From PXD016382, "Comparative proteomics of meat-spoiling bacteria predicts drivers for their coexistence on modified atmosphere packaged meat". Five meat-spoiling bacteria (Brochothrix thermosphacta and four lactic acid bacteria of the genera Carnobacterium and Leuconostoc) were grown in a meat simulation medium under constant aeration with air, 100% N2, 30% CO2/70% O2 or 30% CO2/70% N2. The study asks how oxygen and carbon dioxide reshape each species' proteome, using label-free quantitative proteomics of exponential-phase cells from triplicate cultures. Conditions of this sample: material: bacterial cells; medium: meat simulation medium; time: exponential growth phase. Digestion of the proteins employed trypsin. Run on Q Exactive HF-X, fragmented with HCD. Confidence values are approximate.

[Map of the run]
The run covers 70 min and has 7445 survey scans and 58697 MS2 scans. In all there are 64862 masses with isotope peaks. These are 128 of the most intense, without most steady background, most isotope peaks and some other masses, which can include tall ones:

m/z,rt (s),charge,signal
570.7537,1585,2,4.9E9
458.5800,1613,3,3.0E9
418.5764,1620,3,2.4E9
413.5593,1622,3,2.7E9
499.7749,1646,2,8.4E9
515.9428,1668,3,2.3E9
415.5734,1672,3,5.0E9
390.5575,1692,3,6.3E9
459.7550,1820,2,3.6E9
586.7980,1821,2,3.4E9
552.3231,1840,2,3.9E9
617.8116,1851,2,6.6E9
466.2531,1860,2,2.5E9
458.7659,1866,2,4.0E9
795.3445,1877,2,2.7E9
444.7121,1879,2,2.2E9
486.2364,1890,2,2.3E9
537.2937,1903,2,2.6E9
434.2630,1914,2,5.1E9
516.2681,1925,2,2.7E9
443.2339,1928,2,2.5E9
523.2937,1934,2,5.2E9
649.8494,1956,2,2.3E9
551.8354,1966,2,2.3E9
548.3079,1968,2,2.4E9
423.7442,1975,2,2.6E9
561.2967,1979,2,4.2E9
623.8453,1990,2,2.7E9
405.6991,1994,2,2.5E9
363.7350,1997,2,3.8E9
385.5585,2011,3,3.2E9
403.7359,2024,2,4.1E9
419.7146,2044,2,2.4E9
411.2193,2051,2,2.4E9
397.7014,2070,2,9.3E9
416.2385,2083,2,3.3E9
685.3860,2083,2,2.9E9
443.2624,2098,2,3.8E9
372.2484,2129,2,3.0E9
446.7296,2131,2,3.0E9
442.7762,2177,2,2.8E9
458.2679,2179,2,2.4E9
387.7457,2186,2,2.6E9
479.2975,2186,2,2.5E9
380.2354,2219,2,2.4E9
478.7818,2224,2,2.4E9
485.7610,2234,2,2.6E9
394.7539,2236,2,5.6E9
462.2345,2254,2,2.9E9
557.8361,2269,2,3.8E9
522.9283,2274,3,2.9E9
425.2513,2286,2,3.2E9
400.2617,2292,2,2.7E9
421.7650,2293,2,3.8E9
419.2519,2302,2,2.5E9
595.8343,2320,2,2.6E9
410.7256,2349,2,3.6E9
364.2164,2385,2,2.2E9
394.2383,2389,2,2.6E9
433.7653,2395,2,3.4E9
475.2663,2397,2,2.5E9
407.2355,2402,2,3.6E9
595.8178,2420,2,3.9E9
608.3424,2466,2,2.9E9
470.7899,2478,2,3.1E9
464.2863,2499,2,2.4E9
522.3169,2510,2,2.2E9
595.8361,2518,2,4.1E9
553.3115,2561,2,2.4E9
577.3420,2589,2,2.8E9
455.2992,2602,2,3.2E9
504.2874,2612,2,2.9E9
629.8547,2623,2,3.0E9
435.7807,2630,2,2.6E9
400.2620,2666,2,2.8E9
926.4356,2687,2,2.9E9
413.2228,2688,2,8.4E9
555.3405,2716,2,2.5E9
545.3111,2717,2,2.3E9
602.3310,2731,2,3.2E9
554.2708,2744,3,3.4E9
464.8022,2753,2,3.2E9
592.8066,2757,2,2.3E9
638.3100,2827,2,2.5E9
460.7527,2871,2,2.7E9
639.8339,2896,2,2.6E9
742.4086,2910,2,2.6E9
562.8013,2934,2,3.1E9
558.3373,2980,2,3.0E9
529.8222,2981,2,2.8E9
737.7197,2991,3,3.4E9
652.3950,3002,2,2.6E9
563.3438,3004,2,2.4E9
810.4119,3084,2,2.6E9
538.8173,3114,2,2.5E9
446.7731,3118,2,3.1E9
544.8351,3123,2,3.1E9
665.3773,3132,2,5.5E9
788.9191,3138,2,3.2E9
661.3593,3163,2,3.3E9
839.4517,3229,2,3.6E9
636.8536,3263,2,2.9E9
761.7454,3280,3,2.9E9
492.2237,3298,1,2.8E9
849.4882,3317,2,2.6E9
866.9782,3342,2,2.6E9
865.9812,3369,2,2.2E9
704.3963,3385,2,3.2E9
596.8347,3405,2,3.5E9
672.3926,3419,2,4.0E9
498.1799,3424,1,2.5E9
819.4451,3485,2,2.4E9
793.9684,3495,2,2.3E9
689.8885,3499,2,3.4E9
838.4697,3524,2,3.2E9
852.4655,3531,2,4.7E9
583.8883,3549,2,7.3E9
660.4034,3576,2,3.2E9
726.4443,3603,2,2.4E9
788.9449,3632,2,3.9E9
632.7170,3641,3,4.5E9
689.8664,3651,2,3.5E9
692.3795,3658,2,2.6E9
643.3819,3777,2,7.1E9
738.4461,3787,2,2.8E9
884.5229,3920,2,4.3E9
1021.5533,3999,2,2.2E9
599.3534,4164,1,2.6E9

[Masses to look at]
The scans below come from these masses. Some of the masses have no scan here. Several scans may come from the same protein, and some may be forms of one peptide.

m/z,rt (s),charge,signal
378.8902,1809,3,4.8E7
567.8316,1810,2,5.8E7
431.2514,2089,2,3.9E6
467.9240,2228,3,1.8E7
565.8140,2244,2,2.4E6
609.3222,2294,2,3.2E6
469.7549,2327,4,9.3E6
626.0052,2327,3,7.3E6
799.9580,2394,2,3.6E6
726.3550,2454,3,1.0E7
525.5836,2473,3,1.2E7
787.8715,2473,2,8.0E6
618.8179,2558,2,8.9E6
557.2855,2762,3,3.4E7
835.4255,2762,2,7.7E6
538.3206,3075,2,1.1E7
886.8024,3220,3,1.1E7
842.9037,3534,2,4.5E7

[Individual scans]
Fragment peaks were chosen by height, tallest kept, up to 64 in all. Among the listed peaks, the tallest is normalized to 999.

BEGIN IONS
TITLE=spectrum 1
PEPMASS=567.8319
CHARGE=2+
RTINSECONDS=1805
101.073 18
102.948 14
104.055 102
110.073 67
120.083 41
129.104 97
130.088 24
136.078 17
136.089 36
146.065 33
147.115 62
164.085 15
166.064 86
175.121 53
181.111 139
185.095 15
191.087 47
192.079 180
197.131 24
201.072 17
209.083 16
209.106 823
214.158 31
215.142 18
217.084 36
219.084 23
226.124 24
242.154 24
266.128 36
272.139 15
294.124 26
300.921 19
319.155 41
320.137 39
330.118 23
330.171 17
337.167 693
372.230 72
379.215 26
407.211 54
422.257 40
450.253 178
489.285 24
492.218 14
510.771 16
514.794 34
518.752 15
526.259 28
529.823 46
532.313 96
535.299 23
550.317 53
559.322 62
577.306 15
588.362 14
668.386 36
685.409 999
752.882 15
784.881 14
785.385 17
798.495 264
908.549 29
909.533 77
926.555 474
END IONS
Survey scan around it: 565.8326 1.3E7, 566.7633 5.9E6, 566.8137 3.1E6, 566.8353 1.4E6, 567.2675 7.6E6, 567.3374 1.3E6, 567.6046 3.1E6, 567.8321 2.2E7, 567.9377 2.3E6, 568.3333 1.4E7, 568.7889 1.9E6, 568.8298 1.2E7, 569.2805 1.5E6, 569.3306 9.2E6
Leading candidate: AHQIPVTVNR
Conf.: 99%
Close rivals: none found
Peak labels:
  175.121 y1
  489.285 y4
  685.409 y6
  798.495 y7
  926.555 y8
  532.313 y9^2
  209.106 b2
  337.167 b3
  450.253 b4
  272.139 y2-17
  668.386 y6-17
  908.549 y8-18
  909.533 y8-17
  319.155 b3-18
  320.137 b3-17
  181.111 a2
  422.257 a4
  559.322 precursor-17^2
  197.131 int. PV
  214.158 int. QI-28
  242.154 int. QI
  266.128 int. HQ
  379.215 int. HQI
  101.073 imm(Q)
  110.073 imm(H)

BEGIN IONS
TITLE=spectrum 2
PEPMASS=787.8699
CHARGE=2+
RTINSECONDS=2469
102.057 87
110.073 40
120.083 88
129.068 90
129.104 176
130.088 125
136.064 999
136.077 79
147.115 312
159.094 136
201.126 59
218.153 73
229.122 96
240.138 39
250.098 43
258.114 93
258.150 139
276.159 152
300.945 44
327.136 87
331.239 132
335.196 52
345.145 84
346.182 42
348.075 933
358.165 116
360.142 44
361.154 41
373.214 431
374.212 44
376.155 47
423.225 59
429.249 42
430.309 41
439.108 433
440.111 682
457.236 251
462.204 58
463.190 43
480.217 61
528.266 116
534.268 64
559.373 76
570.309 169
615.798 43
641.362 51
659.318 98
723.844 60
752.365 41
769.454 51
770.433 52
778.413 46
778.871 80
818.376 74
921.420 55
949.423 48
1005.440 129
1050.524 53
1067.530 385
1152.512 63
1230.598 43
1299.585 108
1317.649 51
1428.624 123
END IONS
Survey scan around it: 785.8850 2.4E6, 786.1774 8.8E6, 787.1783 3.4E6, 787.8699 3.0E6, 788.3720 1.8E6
Leading candidate: AGESYPERDFFEK
Conf.: 99%
Close rivals: none found
Peak labels:
  147.115 y1
  276.159 y2
  423.225 y3
  1067.530 y8
  534.268 y8^2
  1230.598 y9
  615.798 y9^2
  659.318 y10^2
  723.844 y11^2
  129.068 b2
  258.114 b3
  345.145 b4
  1005.440 b9
  1152.512 b10
  1299.585 b11
  1428.624 b12
  129.104 y1-18
  130.088 y1-17
  258.150 y2-18
  327.136 b4-18
  778.871 precursor-18^2
  102.057 imm(E)
  120.083 imm(F)
  136.077 imm(Y)

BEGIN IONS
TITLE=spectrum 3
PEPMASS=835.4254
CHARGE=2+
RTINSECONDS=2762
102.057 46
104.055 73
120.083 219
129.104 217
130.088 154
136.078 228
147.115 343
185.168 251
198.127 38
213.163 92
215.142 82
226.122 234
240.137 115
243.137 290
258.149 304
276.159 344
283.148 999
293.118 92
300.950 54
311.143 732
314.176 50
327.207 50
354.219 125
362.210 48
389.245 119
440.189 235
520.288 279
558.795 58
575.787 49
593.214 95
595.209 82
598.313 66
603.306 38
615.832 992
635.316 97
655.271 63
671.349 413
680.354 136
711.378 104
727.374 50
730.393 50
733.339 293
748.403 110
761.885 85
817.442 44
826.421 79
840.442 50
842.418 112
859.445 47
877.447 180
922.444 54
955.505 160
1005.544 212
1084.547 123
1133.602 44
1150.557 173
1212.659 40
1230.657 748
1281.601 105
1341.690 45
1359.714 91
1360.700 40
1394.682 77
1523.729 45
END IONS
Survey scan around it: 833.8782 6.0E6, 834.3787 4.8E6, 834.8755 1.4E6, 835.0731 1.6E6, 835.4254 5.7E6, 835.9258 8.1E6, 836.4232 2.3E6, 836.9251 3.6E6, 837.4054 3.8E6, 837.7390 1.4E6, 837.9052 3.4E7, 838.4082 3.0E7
Leading candidate: FYEPQKELDMIEK
Conf.: 99%
Close rivals: none found
Peak labels:
  147.115 y1
  276.159 y2
  389.245 y3
  520.288 y4
  635.316 y5
  748.403 y6
  877.447 y7
  1005.544 y8
  1133.602 y9
  1230.657 y10
  615.832 y10^2
  1359.714 y11
  680.354 y11^2
  761.885 y12^2
  311.143 b2
  440.189 b3
  922.444 b7
  1150.557 b9
  575.787 b9^2
  1281.601 b10
  1394.682 b11
  1523.729 b12
  129.104 y1-18
  130.088 y1-17
  258.149 y2-18
  730.393 y6-18
  558.795 y9-17^2
  1341.690 y11-18
  671.349 y11-18^2
  283.148 a2
  826.421 precursor-18^2
  198.127 int. PQ-28
  215.142 int. EL-28
  226.122 int. PQ
  243.137 int. EL
  293.118 int. YE
  354.219 int. PQK
  711.378 int. PQKELD
  102.057 imm(E)
  104.055 imm(M)
  120.083 imm(F)
  136.078 imm(Y)

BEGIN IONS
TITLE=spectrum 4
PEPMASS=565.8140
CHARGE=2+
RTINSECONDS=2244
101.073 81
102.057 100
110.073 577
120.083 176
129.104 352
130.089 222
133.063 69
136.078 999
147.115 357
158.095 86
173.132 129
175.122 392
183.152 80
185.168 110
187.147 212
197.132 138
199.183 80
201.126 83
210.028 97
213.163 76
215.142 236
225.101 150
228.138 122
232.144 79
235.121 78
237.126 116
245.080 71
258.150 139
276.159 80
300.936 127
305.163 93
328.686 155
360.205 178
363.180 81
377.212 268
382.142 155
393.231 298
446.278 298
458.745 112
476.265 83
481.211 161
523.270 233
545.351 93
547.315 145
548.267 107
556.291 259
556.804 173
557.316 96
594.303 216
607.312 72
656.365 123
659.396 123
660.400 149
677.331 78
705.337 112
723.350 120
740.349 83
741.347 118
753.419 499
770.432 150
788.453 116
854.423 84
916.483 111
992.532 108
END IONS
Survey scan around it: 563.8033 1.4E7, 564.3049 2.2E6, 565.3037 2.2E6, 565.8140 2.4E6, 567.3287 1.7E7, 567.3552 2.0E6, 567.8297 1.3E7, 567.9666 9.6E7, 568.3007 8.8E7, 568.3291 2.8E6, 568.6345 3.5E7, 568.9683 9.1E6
Leading candidate: LTYPHQLMK
Conf.: 90%
Close rivals: none found
Peak labels:
  147.115 y1
  656.365 y5
  328.686 y5^2
  753.419 y6
  377.212 y6^2
  916.483 y7
  458.745 y7^2
  215.142 b2
  129.104 y1-18
  130.089 y1-17
  197.132 b2-18
  723.350 b6-17
  187.147 a2
  556.804 precursor-18^2
  235.121 int. PH
  363.180 int. PHQ
  476.265 int. PHQL
  607.312 int. PHQLM
  101.073 imm(Q)
  110.073 imm(H)
  136.078 imm(Y)

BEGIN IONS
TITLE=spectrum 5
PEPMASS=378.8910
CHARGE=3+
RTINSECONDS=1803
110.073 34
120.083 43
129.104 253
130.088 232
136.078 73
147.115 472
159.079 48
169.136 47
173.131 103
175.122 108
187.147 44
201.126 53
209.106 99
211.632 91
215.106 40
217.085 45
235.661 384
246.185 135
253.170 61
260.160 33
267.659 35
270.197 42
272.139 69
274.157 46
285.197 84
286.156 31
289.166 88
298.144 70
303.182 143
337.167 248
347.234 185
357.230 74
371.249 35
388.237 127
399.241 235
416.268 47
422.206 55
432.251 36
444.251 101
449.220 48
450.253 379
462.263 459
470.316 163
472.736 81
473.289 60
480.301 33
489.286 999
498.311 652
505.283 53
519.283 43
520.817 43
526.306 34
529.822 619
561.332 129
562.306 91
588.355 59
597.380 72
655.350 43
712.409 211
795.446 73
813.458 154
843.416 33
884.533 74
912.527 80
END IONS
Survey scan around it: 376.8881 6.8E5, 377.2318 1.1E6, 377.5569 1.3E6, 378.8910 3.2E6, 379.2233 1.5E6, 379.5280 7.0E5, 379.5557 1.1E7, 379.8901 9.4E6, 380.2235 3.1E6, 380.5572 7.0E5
The same neutral mass as scan 1, in a different charge state and at about the same time. Recurring here: scan 1's b2, b3, b4, y1 and y4.
Leading candidate: AHQIPVTVNR
Conf.: 99%
Close rivals: none found
Peak labels:
  175.122 y1
  289.166 y2
  388.237 y3
  489.286 y4
  588.355 y5
  209.106 b2
  337.167 b3
  450.253 b4
  274.157 b5^2
  272.139 y2-17
  110.073 imm(H)

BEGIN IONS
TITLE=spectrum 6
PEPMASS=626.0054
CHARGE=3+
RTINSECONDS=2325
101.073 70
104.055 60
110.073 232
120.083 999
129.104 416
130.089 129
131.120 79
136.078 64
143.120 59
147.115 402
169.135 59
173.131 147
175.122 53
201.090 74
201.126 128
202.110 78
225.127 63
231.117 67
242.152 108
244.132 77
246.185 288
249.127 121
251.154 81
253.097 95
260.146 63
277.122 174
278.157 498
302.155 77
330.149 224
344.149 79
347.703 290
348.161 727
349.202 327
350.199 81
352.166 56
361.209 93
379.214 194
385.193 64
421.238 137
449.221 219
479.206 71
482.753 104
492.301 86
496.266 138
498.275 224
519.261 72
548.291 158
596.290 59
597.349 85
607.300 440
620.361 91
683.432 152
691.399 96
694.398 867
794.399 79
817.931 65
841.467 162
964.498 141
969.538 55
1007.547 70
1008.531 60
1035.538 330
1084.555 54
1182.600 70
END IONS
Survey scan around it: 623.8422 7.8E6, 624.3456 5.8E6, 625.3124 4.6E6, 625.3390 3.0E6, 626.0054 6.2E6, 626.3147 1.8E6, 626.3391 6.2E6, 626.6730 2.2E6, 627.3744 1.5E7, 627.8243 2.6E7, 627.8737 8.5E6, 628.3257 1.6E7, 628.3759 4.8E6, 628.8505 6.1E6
Leading candidate: LQHLQATDGAFPVHDVK
Conf.: 99%
Close rivals: none found
Peak labels:
  147.115 y1
  246.185 y2
  498.275 y4
  597.349 y5
  694.398 y6
  347.703 y6^2
  841.467 y7
  421.238 y7^2
  969.538 y9
  1084.555 y10
  817.931 y15^2
  242.152 b2
  379.214 b3
  492.301 b4
  620.361 b5
  691.399 b6
  964.498 b9
  482.753 b9^2
  1035.538 b10
  1182.600 b11
  129.104 y1-18
  130.089 y1-17
  225.127 b2-17
  1007.547 a10
  251.154 int. HL
  253.097 int. HD
  352.166 int. VHD
  449.221 int. PVHD
  548.291 int. PVHDV
  101.073 imm(Q)
  110.073 imm(H)
  120.083 imm(F)

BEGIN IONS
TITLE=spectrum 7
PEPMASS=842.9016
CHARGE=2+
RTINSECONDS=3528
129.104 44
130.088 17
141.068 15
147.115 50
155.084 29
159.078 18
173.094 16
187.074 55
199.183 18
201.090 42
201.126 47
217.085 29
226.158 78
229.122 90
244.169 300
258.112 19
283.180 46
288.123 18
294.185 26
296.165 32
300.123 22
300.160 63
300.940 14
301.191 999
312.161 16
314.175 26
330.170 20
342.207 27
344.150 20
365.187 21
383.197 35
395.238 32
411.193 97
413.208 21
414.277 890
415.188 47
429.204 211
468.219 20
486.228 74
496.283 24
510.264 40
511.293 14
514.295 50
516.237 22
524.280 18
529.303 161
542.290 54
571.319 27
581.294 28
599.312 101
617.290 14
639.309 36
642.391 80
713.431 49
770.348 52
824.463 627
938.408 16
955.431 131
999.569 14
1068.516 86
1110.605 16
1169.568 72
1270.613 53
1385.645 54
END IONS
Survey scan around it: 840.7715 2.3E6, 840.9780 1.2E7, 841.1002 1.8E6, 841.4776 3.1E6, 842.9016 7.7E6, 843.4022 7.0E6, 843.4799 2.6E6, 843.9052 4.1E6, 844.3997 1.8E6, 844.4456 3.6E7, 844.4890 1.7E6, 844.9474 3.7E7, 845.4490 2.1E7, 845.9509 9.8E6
Leading candidate: ADIDTTLNAMEDTFK
Conf.: 99%
Close rivals: none found
Peak labels:
  147.115 y1
  294.185 y2
  395.238 y3
  510.264 y4
  639.309 y5
  770.348 y6
  955.431 y8
  1068.516 y9
  1169.568 y10
  1270.613 y11
  1385.645 y12
  187.074 b2
  300.160 b3
  415.188 b4
  516.237 b5
  617.290 b6
  129.104 y1-18
  130.088 y1-17
  938.408 y8-17
  159.078 a2

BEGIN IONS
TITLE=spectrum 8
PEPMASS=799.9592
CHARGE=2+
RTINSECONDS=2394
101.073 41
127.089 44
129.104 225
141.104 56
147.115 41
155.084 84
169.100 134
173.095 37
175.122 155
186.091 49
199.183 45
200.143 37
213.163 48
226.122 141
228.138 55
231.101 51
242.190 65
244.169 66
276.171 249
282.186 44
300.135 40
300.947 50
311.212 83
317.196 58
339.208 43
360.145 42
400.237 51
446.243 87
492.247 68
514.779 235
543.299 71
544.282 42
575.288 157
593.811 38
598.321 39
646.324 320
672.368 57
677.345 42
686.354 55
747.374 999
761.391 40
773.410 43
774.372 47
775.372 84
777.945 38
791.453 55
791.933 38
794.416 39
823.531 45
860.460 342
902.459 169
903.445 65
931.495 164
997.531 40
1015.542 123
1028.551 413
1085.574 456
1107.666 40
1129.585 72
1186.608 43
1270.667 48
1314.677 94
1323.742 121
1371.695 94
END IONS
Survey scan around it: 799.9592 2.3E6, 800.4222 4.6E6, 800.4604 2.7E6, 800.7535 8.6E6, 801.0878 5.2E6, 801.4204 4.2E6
Leading candidate: QVSQKLRIAQ(deam)EAAR
Conf.: 65%
Close rivals: VLLTIQRPGESETR, 15%
The fragments do not clearly separate these candidates.
Peak labels (best match):
  175.122 y1
  317.196 y3
  446.243 y4
  575.288 y5
  646.324 y6
  228.138 b2
  101.073 a1
  200.143 a2
  791.453 precursor-17^2

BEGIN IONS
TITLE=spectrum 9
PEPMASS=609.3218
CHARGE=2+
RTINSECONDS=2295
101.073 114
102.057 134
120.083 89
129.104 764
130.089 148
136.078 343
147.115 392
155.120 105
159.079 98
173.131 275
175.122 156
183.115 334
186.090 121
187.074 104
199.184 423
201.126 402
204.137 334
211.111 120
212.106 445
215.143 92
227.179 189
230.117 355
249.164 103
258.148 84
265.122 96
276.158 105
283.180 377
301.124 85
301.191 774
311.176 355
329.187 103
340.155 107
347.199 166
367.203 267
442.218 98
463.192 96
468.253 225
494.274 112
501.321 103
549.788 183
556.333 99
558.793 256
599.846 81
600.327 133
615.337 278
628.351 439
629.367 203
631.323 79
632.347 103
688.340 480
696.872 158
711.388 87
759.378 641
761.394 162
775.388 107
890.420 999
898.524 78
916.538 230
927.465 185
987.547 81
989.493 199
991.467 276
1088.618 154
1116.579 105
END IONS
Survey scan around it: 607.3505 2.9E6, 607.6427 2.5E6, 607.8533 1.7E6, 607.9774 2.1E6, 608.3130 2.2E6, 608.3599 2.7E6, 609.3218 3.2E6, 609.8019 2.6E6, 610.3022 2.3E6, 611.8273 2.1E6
Leading candidate: ILTDM(ox)PELNR
Conf.: 99%
Close rivals: none found
Peak labels:
  175.122 y1
  628.351 y5
  775.388 y6
  890.420 y7
  991.467 y8
  227.179 b2
  711.388 y6-64
  927.465 y8-64
  199.184 a2
  102.057 imm(E)

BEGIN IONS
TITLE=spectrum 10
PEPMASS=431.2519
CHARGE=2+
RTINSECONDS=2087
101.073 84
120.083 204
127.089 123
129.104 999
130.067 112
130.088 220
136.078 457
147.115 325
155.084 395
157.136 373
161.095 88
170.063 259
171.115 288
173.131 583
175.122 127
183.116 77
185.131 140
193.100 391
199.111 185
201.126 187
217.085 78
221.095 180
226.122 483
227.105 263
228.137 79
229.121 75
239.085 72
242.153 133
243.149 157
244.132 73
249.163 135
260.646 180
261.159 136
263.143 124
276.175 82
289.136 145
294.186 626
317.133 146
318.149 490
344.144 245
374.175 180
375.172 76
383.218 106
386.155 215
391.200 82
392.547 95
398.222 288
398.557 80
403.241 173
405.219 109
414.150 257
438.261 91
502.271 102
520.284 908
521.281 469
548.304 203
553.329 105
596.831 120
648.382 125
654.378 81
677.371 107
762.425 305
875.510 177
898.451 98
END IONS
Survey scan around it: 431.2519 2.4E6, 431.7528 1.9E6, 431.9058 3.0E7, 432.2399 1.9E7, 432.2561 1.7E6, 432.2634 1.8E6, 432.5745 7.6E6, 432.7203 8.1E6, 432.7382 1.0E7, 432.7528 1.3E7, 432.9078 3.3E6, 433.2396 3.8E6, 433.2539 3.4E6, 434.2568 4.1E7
Leading candidate: ALGVPYNK
Conf.: 95%
Close rivals: none found
Peak labels:
  147.115 y1
  261.159 y2
  521.281 y4
  677.371 y6
  185.131 b2
  242.153 b3
  129.104 y1-18
  130.088 y1-17
  243.149 y2-18
  244.132 y2-17
  157.136 a2
  136.078 imm(Y)
Probable second peptide in the scan: TPGYINKPEFK (3+), giving b2 199.111, y2 294.186, y4 520.284, y5 648.382, y6 762.425, y7 875.510

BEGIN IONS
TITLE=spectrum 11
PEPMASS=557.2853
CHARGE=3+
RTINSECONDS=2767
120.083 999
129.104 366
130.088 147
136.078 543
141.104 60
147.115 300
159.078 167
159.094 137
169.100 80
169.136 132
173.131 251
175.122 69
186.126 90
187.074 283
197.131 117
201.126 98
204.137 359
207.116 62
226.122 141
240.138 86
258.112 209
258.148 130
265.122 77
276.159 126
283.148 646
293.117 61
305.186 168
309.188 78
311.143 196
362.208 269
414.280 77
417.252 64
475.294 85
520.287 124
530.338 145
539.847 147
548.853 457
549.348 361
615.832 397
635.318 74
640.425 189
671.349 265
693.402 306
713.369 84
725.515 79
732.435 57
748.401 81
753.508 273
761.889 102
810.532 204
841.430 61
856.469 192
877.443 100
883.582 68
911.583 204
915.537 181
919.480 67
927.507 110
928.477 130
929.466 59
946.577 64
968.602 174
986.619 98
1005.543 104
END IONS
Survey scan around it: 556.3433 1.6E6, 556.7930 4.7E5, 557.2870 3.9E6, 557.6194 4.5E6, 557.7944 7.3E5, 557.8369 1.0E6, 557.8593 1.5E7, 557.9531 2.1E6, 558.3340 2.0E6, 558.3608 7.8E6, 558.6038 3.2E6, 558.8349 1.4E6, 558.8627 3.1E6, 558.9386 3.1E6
Same neutral mass as scan 3, at another charge and at about the same time. The peaks in common include that scan's y2, y4, y5, y6, y7, y8, y10^2 and y12^2.
Leading candidate: FYEPQKELDMIEK
Conf.: 99%
Close rivals: none found
Peak labels:
  147.115 y1
  276.159 y2
  520.287 y4
  635.318 y5
  748.401 y6
  877.443 y7
  1005.543 y8
  615.832 y10^2
  761.889 y12^2
  311.143 b2
  129.104 y1-18
  130.088 y1-17
  258.148 y2-18
  671.349 y11-18^2
  283.148 a2
  120.083 imm(F)
  136.078 imm(Y)
Probable second peptide in the scan: RLGISLLGTGK (2+), giving y2 204.137, y3 305.186, y4 362.208, y5 475.294, b6 640.425, b7 753.508, b8 810.532, b9 911.583, b10 968.602

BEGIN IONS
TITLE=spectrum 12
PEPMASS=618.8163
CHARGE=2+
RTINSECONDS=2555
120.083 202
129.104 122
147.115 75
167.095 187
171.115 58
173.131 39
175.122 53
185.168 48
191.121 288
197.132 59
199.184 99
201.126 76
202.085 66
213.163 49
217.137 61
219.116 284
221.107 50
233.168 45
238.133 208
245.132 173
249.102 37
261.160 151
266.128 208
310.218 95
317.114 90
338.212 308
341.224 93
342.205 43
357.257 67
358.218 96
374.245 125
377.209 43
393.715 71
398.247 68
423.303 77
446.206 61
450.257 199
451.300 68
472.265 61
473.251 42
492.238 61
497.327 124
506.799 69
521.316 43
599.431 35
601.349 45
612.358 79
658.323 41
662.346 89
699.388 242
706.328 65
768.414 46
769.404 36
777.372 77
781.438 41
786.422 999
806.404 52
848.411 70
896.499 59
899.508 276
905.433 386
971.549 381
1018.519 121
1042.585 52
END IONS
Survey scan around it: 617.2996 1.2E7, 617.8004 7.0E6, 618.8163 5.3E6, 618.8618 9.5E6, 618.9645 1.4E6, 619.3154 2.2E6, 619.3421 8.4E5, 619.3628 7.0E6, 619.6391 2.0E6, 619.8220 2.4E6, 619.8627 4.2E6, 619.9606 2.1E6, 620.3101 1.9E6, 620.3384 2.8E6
Leading candidate: AFIGAN(deam)GIDTEK
Conf.: 99%
Close rivals: none found
Peak labels:
  147.115 y1
  377.209 y3
  492.238 y4
  662.346 y6
  777.372 y7
  848.411 y8
  905.433 y9
  1018.519 y10
  219.116 b2
  129.104 y1-18
  191.121 a2
  120.083 imm(F)

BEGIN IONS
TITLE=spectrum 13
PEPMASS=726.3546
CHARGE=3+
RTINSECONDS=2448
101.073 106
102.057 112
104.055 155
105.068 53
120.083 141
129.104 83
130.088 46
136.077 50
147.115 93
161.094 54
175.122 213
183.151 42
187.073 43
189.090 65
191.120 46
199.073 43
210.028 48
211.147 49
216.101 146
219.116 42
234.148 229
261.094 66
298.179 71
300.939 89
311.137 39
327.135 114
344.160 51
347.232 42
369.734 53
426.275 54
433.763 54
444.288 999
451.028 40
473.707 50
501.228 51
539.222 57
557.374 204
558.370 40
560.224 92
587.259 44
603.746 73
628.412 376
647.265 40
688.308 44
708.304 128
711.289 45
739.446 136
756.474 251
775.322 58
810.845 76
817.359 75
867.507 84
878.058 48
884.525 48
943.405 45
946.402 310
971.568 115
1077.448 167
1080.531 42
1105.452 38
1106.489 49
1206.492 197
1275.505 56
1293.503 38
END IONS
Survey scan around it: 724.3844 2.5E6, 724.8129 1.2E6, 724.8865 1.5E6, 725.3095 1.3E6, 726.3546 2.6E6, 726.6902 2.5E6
Leading candidate: TSFNHTEEMESQQALPLSK
Conf.: 99%
Close rivals: none found
Peak labels:
  147.115 y1
  234.148 y2
  347.232 y3
  444.288 y4
  557.374 y5
  628.412 y6
  756.474 y7
  884.525 y8
  971.568 y9
  189.090 b2
  587.259 b5
  688.308 b6
  817.359 b7
  946.402 b8
  473.707 b8^2
  1077.448 b9
  539.222 b9^2
  1206.492 b10
  603.746 b10^2
  647.265 b11^2
  711.289 b12^2
  775.322 b13^2
  810.845 b14^2
  129.104 y1-18
  130.088 y1-17
  426.275 y4-18
  739.446 y7-17
  369.734 y7-18^2
  867.507 y8-17
  433.763 y8-18^2
  1275.505 b11-18
  161.094 a2
  183.151 int. LP-28
  211.147 int. LP
  216.101 int. SQ
  261.094 int. EM
  298.179 int. PLS
  344.160 int. SQQ
  101.073 imm(Q)
  102.057 imm(E)
  104.055 imm(M)
  120.083 imm(F)

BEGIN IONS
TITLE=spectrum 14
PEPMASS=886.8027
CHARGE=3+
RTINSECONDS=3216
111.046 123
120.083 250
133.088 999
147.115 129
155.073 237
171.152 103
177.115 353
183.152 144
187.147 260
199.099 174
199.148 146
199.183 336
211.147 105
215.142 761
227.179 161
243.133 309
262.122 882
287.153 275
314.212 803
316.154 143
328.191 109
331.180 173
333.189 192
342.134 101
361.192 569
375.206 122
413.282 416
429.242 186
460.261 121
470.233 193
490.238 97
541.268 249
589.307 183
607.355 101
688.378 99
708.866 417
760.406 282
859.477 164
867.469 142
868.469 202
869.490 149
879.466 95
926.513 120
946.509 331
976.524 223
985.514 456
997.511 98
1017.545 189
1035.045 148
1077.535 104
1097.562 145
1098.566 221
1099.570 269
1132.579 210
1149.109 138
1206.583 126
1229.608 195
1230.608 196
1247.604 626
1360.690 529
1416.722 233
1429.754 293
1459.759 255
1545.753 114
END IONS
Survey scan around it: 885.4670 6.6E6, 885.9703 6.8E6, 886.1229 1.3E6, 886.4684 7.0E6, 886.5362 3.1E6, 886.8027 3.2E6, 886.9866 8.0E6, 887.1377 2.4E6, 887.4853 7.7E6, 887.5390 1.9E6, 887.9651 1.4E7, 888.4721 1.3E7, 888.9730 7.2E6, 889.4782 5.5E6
Leading candidate: FNVVEVPDEKAPENLSAAEMIQVK with an M+1 precursor
Conf.: 90%
Close rivals: none found
Peak labels:
  147.115 y1
  976.524 y9
  1429.754 y13
  879.466 y16^2
  985.514 y18^2
  1035.045 y19^2
  1099.570 y20^2
  1149.109 y21^2
  262.122 b2
  361.192 b3
  460.261 b4
  589.307 b5
  688.378 b6
  328.191 int. VVE
  342.134 int. PDE
  470.233 int. PDEK
  541.268 int. PDEKA
  120.083 imm(F)

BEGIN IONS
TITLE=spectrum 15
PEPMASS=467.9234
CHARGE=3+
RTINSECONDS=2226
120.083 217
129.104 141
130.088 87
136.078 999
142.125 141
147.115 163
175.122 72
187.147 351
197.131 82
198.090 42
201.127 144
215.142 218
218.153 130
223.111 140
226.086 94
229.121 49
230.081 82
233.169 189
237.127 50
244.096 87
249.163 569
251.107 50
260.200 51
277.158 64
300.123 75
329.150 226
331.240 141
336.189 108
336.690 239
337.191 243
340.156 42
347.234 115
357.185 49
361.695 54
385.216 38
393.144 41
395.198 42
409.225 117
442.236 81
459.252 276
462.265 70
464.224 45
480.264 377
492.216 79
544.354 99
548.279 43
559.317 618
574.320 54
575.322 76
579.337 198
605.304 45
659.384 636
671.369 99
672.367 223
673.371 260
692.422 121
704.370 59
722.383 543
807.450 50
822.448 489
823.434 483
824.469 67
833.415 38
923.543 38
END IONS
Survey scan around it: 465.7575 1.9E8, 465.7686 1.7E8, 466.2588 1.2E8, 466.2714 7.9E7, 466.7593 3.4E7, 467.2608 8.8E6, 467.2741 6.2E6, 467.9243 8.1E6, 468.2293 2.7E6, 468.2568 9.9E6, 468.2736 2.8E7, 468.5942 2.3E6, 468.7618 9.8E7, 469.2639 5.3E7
Leading candidate: VESYVDNHVVLK
Conf.: 90%
Close rivals: none found
Peak labels:
  147.115 y1
  260.200 y2
  824.469 y7
  923.543 y8
  462.265 y8^2
  229.121 b2
  129.104 y1-18
  130.088 y1-17
  692.422 y6-17
  807.450 y7-17
  201.127 a2
  136.078 imm(Y)
Probable second peptide in the scan: LYDNVIAK (2+), giving y2 218.153, b2 277.158, y3 331.240, y5 544.354, b5 605.304, y6 659.384, y7 822.448

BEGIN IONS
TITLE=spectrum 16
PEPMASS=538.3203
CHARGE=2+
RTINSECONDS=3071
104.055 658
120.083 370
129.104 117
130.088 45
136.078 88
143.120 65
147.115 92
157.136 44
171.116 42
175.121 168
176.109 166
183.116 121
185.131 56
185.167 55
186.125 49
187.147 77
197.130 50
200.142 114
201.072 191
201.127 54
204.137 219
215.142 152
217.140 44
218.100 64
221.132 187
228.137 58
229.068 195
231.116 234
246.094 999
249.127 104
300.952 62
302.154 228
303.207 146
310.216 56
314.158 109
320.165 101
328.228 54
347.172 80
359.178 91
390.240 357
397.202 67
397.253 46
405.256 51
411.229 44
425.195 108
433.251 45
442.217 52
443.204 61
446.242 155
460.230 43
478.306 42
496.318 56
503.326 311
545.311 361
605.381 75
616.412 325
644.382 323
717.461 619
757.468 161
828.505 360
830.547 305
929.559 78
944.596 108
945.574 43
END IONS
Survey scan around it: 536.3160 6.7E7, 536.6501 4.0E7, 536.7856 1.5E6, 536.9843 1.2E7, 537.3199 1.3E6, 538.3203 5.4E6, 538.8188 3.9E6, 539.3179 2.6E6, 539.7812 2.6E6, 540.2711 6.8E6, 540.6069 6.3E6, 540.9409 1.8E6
Leading candidate: MNITIISVGK
Conf.: 99%
Close rivals: none found
Peak labels:
  147.115 y1
  204.137 y2
  303.207 y3
  390.240 y4
  503.326 y5
  616.412 y6
  717.461 y7
  830.547 y8
  944.596 y9
  246.094 b2
  359.178 b3
  460.230 b4
  129.104 y1-18
  130.088 y1-17
  186.125 y2-18
  229.068 b2-17
  442.217 b4-18
  443.204 b4-17
  218.100 a2
  183.116 int. IS-18
  187.147 int. IT-28
  197.130 int. IT-18
  200.142 int. NI-28
  201.127 int. IS
  215.142 int. IT
  228.137 int. NI
  310.216 int. ITI-18
  328.228 int. ITI
  104.055 imm(M)
Probable second peptide in the scan: FTALVVVGDR (2+), giving y1 175.121, b2 249.127, b3 320.165, y3 347.172, b4 433.251, y4 446.242, y5 545.311, y6 644.382, y7 757.468, y8 828.505, y9 929.559

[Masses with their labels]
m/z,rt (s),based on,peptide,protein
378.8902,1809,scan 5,AHQIPVTVNR,hemL
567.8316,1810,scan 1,AHQIPVTVNR,hemL
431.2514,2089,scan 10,ALGVPYNK,artQ
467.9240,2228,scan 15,VESYVDNHVVLK,fapR
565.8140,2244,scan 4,LTYPHQLMK,rlmH
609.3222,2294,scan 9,ILTDM(ox)PELNR,radA
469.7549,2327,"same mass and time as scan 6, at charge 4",LQHLQATDGAFPVHDVK,Gamma-glutamyl-gamma-aminobutyrate hydrolase (A0A1D2KN93)
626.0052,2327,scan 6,LQHLQATDGAFPVHDVK,Gamma-glutamyl-gamma-aminobutyrate hydrolase (A0A1D2KN93)
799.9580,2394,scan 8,QVSQKLRIAQ(deam)EAAR (uncertain),"fruR, if the peptide is right"
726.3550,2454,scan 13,TSFNHTEEMESQQALPLSK,radA
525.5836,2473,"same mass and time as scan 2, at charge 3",AGESYPERDFFEK,Gamma-glutamyl-gamma-aminobutyrate hydrolase (A0A1D2KN93)
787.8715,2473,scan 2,AGESYPERDFFEK,Gamma-glutamyl-gamma-aminobutyrate hydrolase (A0A1D2KN93)
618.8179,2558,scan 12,AFIGAN(deam)GIDTEK,fruR
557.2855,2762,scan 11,FYEPQKELDMIEK,fruR
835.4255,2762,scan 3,FYEPQKELDMIEK,fruR
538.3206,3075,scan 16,MNITIISVGK,rlmH
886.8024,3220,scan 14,FNVVEVPDEKAPENLSAAEMIQVK with an M+1 precursor,rlmH
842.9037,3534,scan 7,ADIDTTLNAMEDTFK,hemL

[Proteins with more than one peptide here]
- Scans 1, 5 and 7: 2 peptides of Glutamate-1-semialdehyde 2,1-aminomutase (hemL, A0A1D2KDS5). These scans cover residues 345-354 and 413-427 of its 437 residues.
- Scans 2 and 6: 2 peptides of Gamma-glutamyl-gamma-aminobutyrate hydrolase (BTBSAS_10167, A0A1D2KN93). These scans cover residues 84-96 and 139-155 of its 240 residues.
- Scans 3, 11 and 12: 2 peptides of DeoR/GlpR transcriptional regulator (fruR, A0A1D2KVH2). These scans cover residues 59-71 and 167-178 of its 248 residues. Scan 8 may belong here too.
- Scans 4, 14 and 16: 3 peptides of Ribosomal RNA large subunit methyltransferase H (rlmH, A0A1D2LF38). These scans cover residues 1-10, 33-56 and 130-138 of its 159 residues.
- Scans 9 and 13: 2 peptides of DNA repair protein RadA (radA, A0A1D2KGY7). These scans cover residues 48-66 and 75-84 of its 461 residues.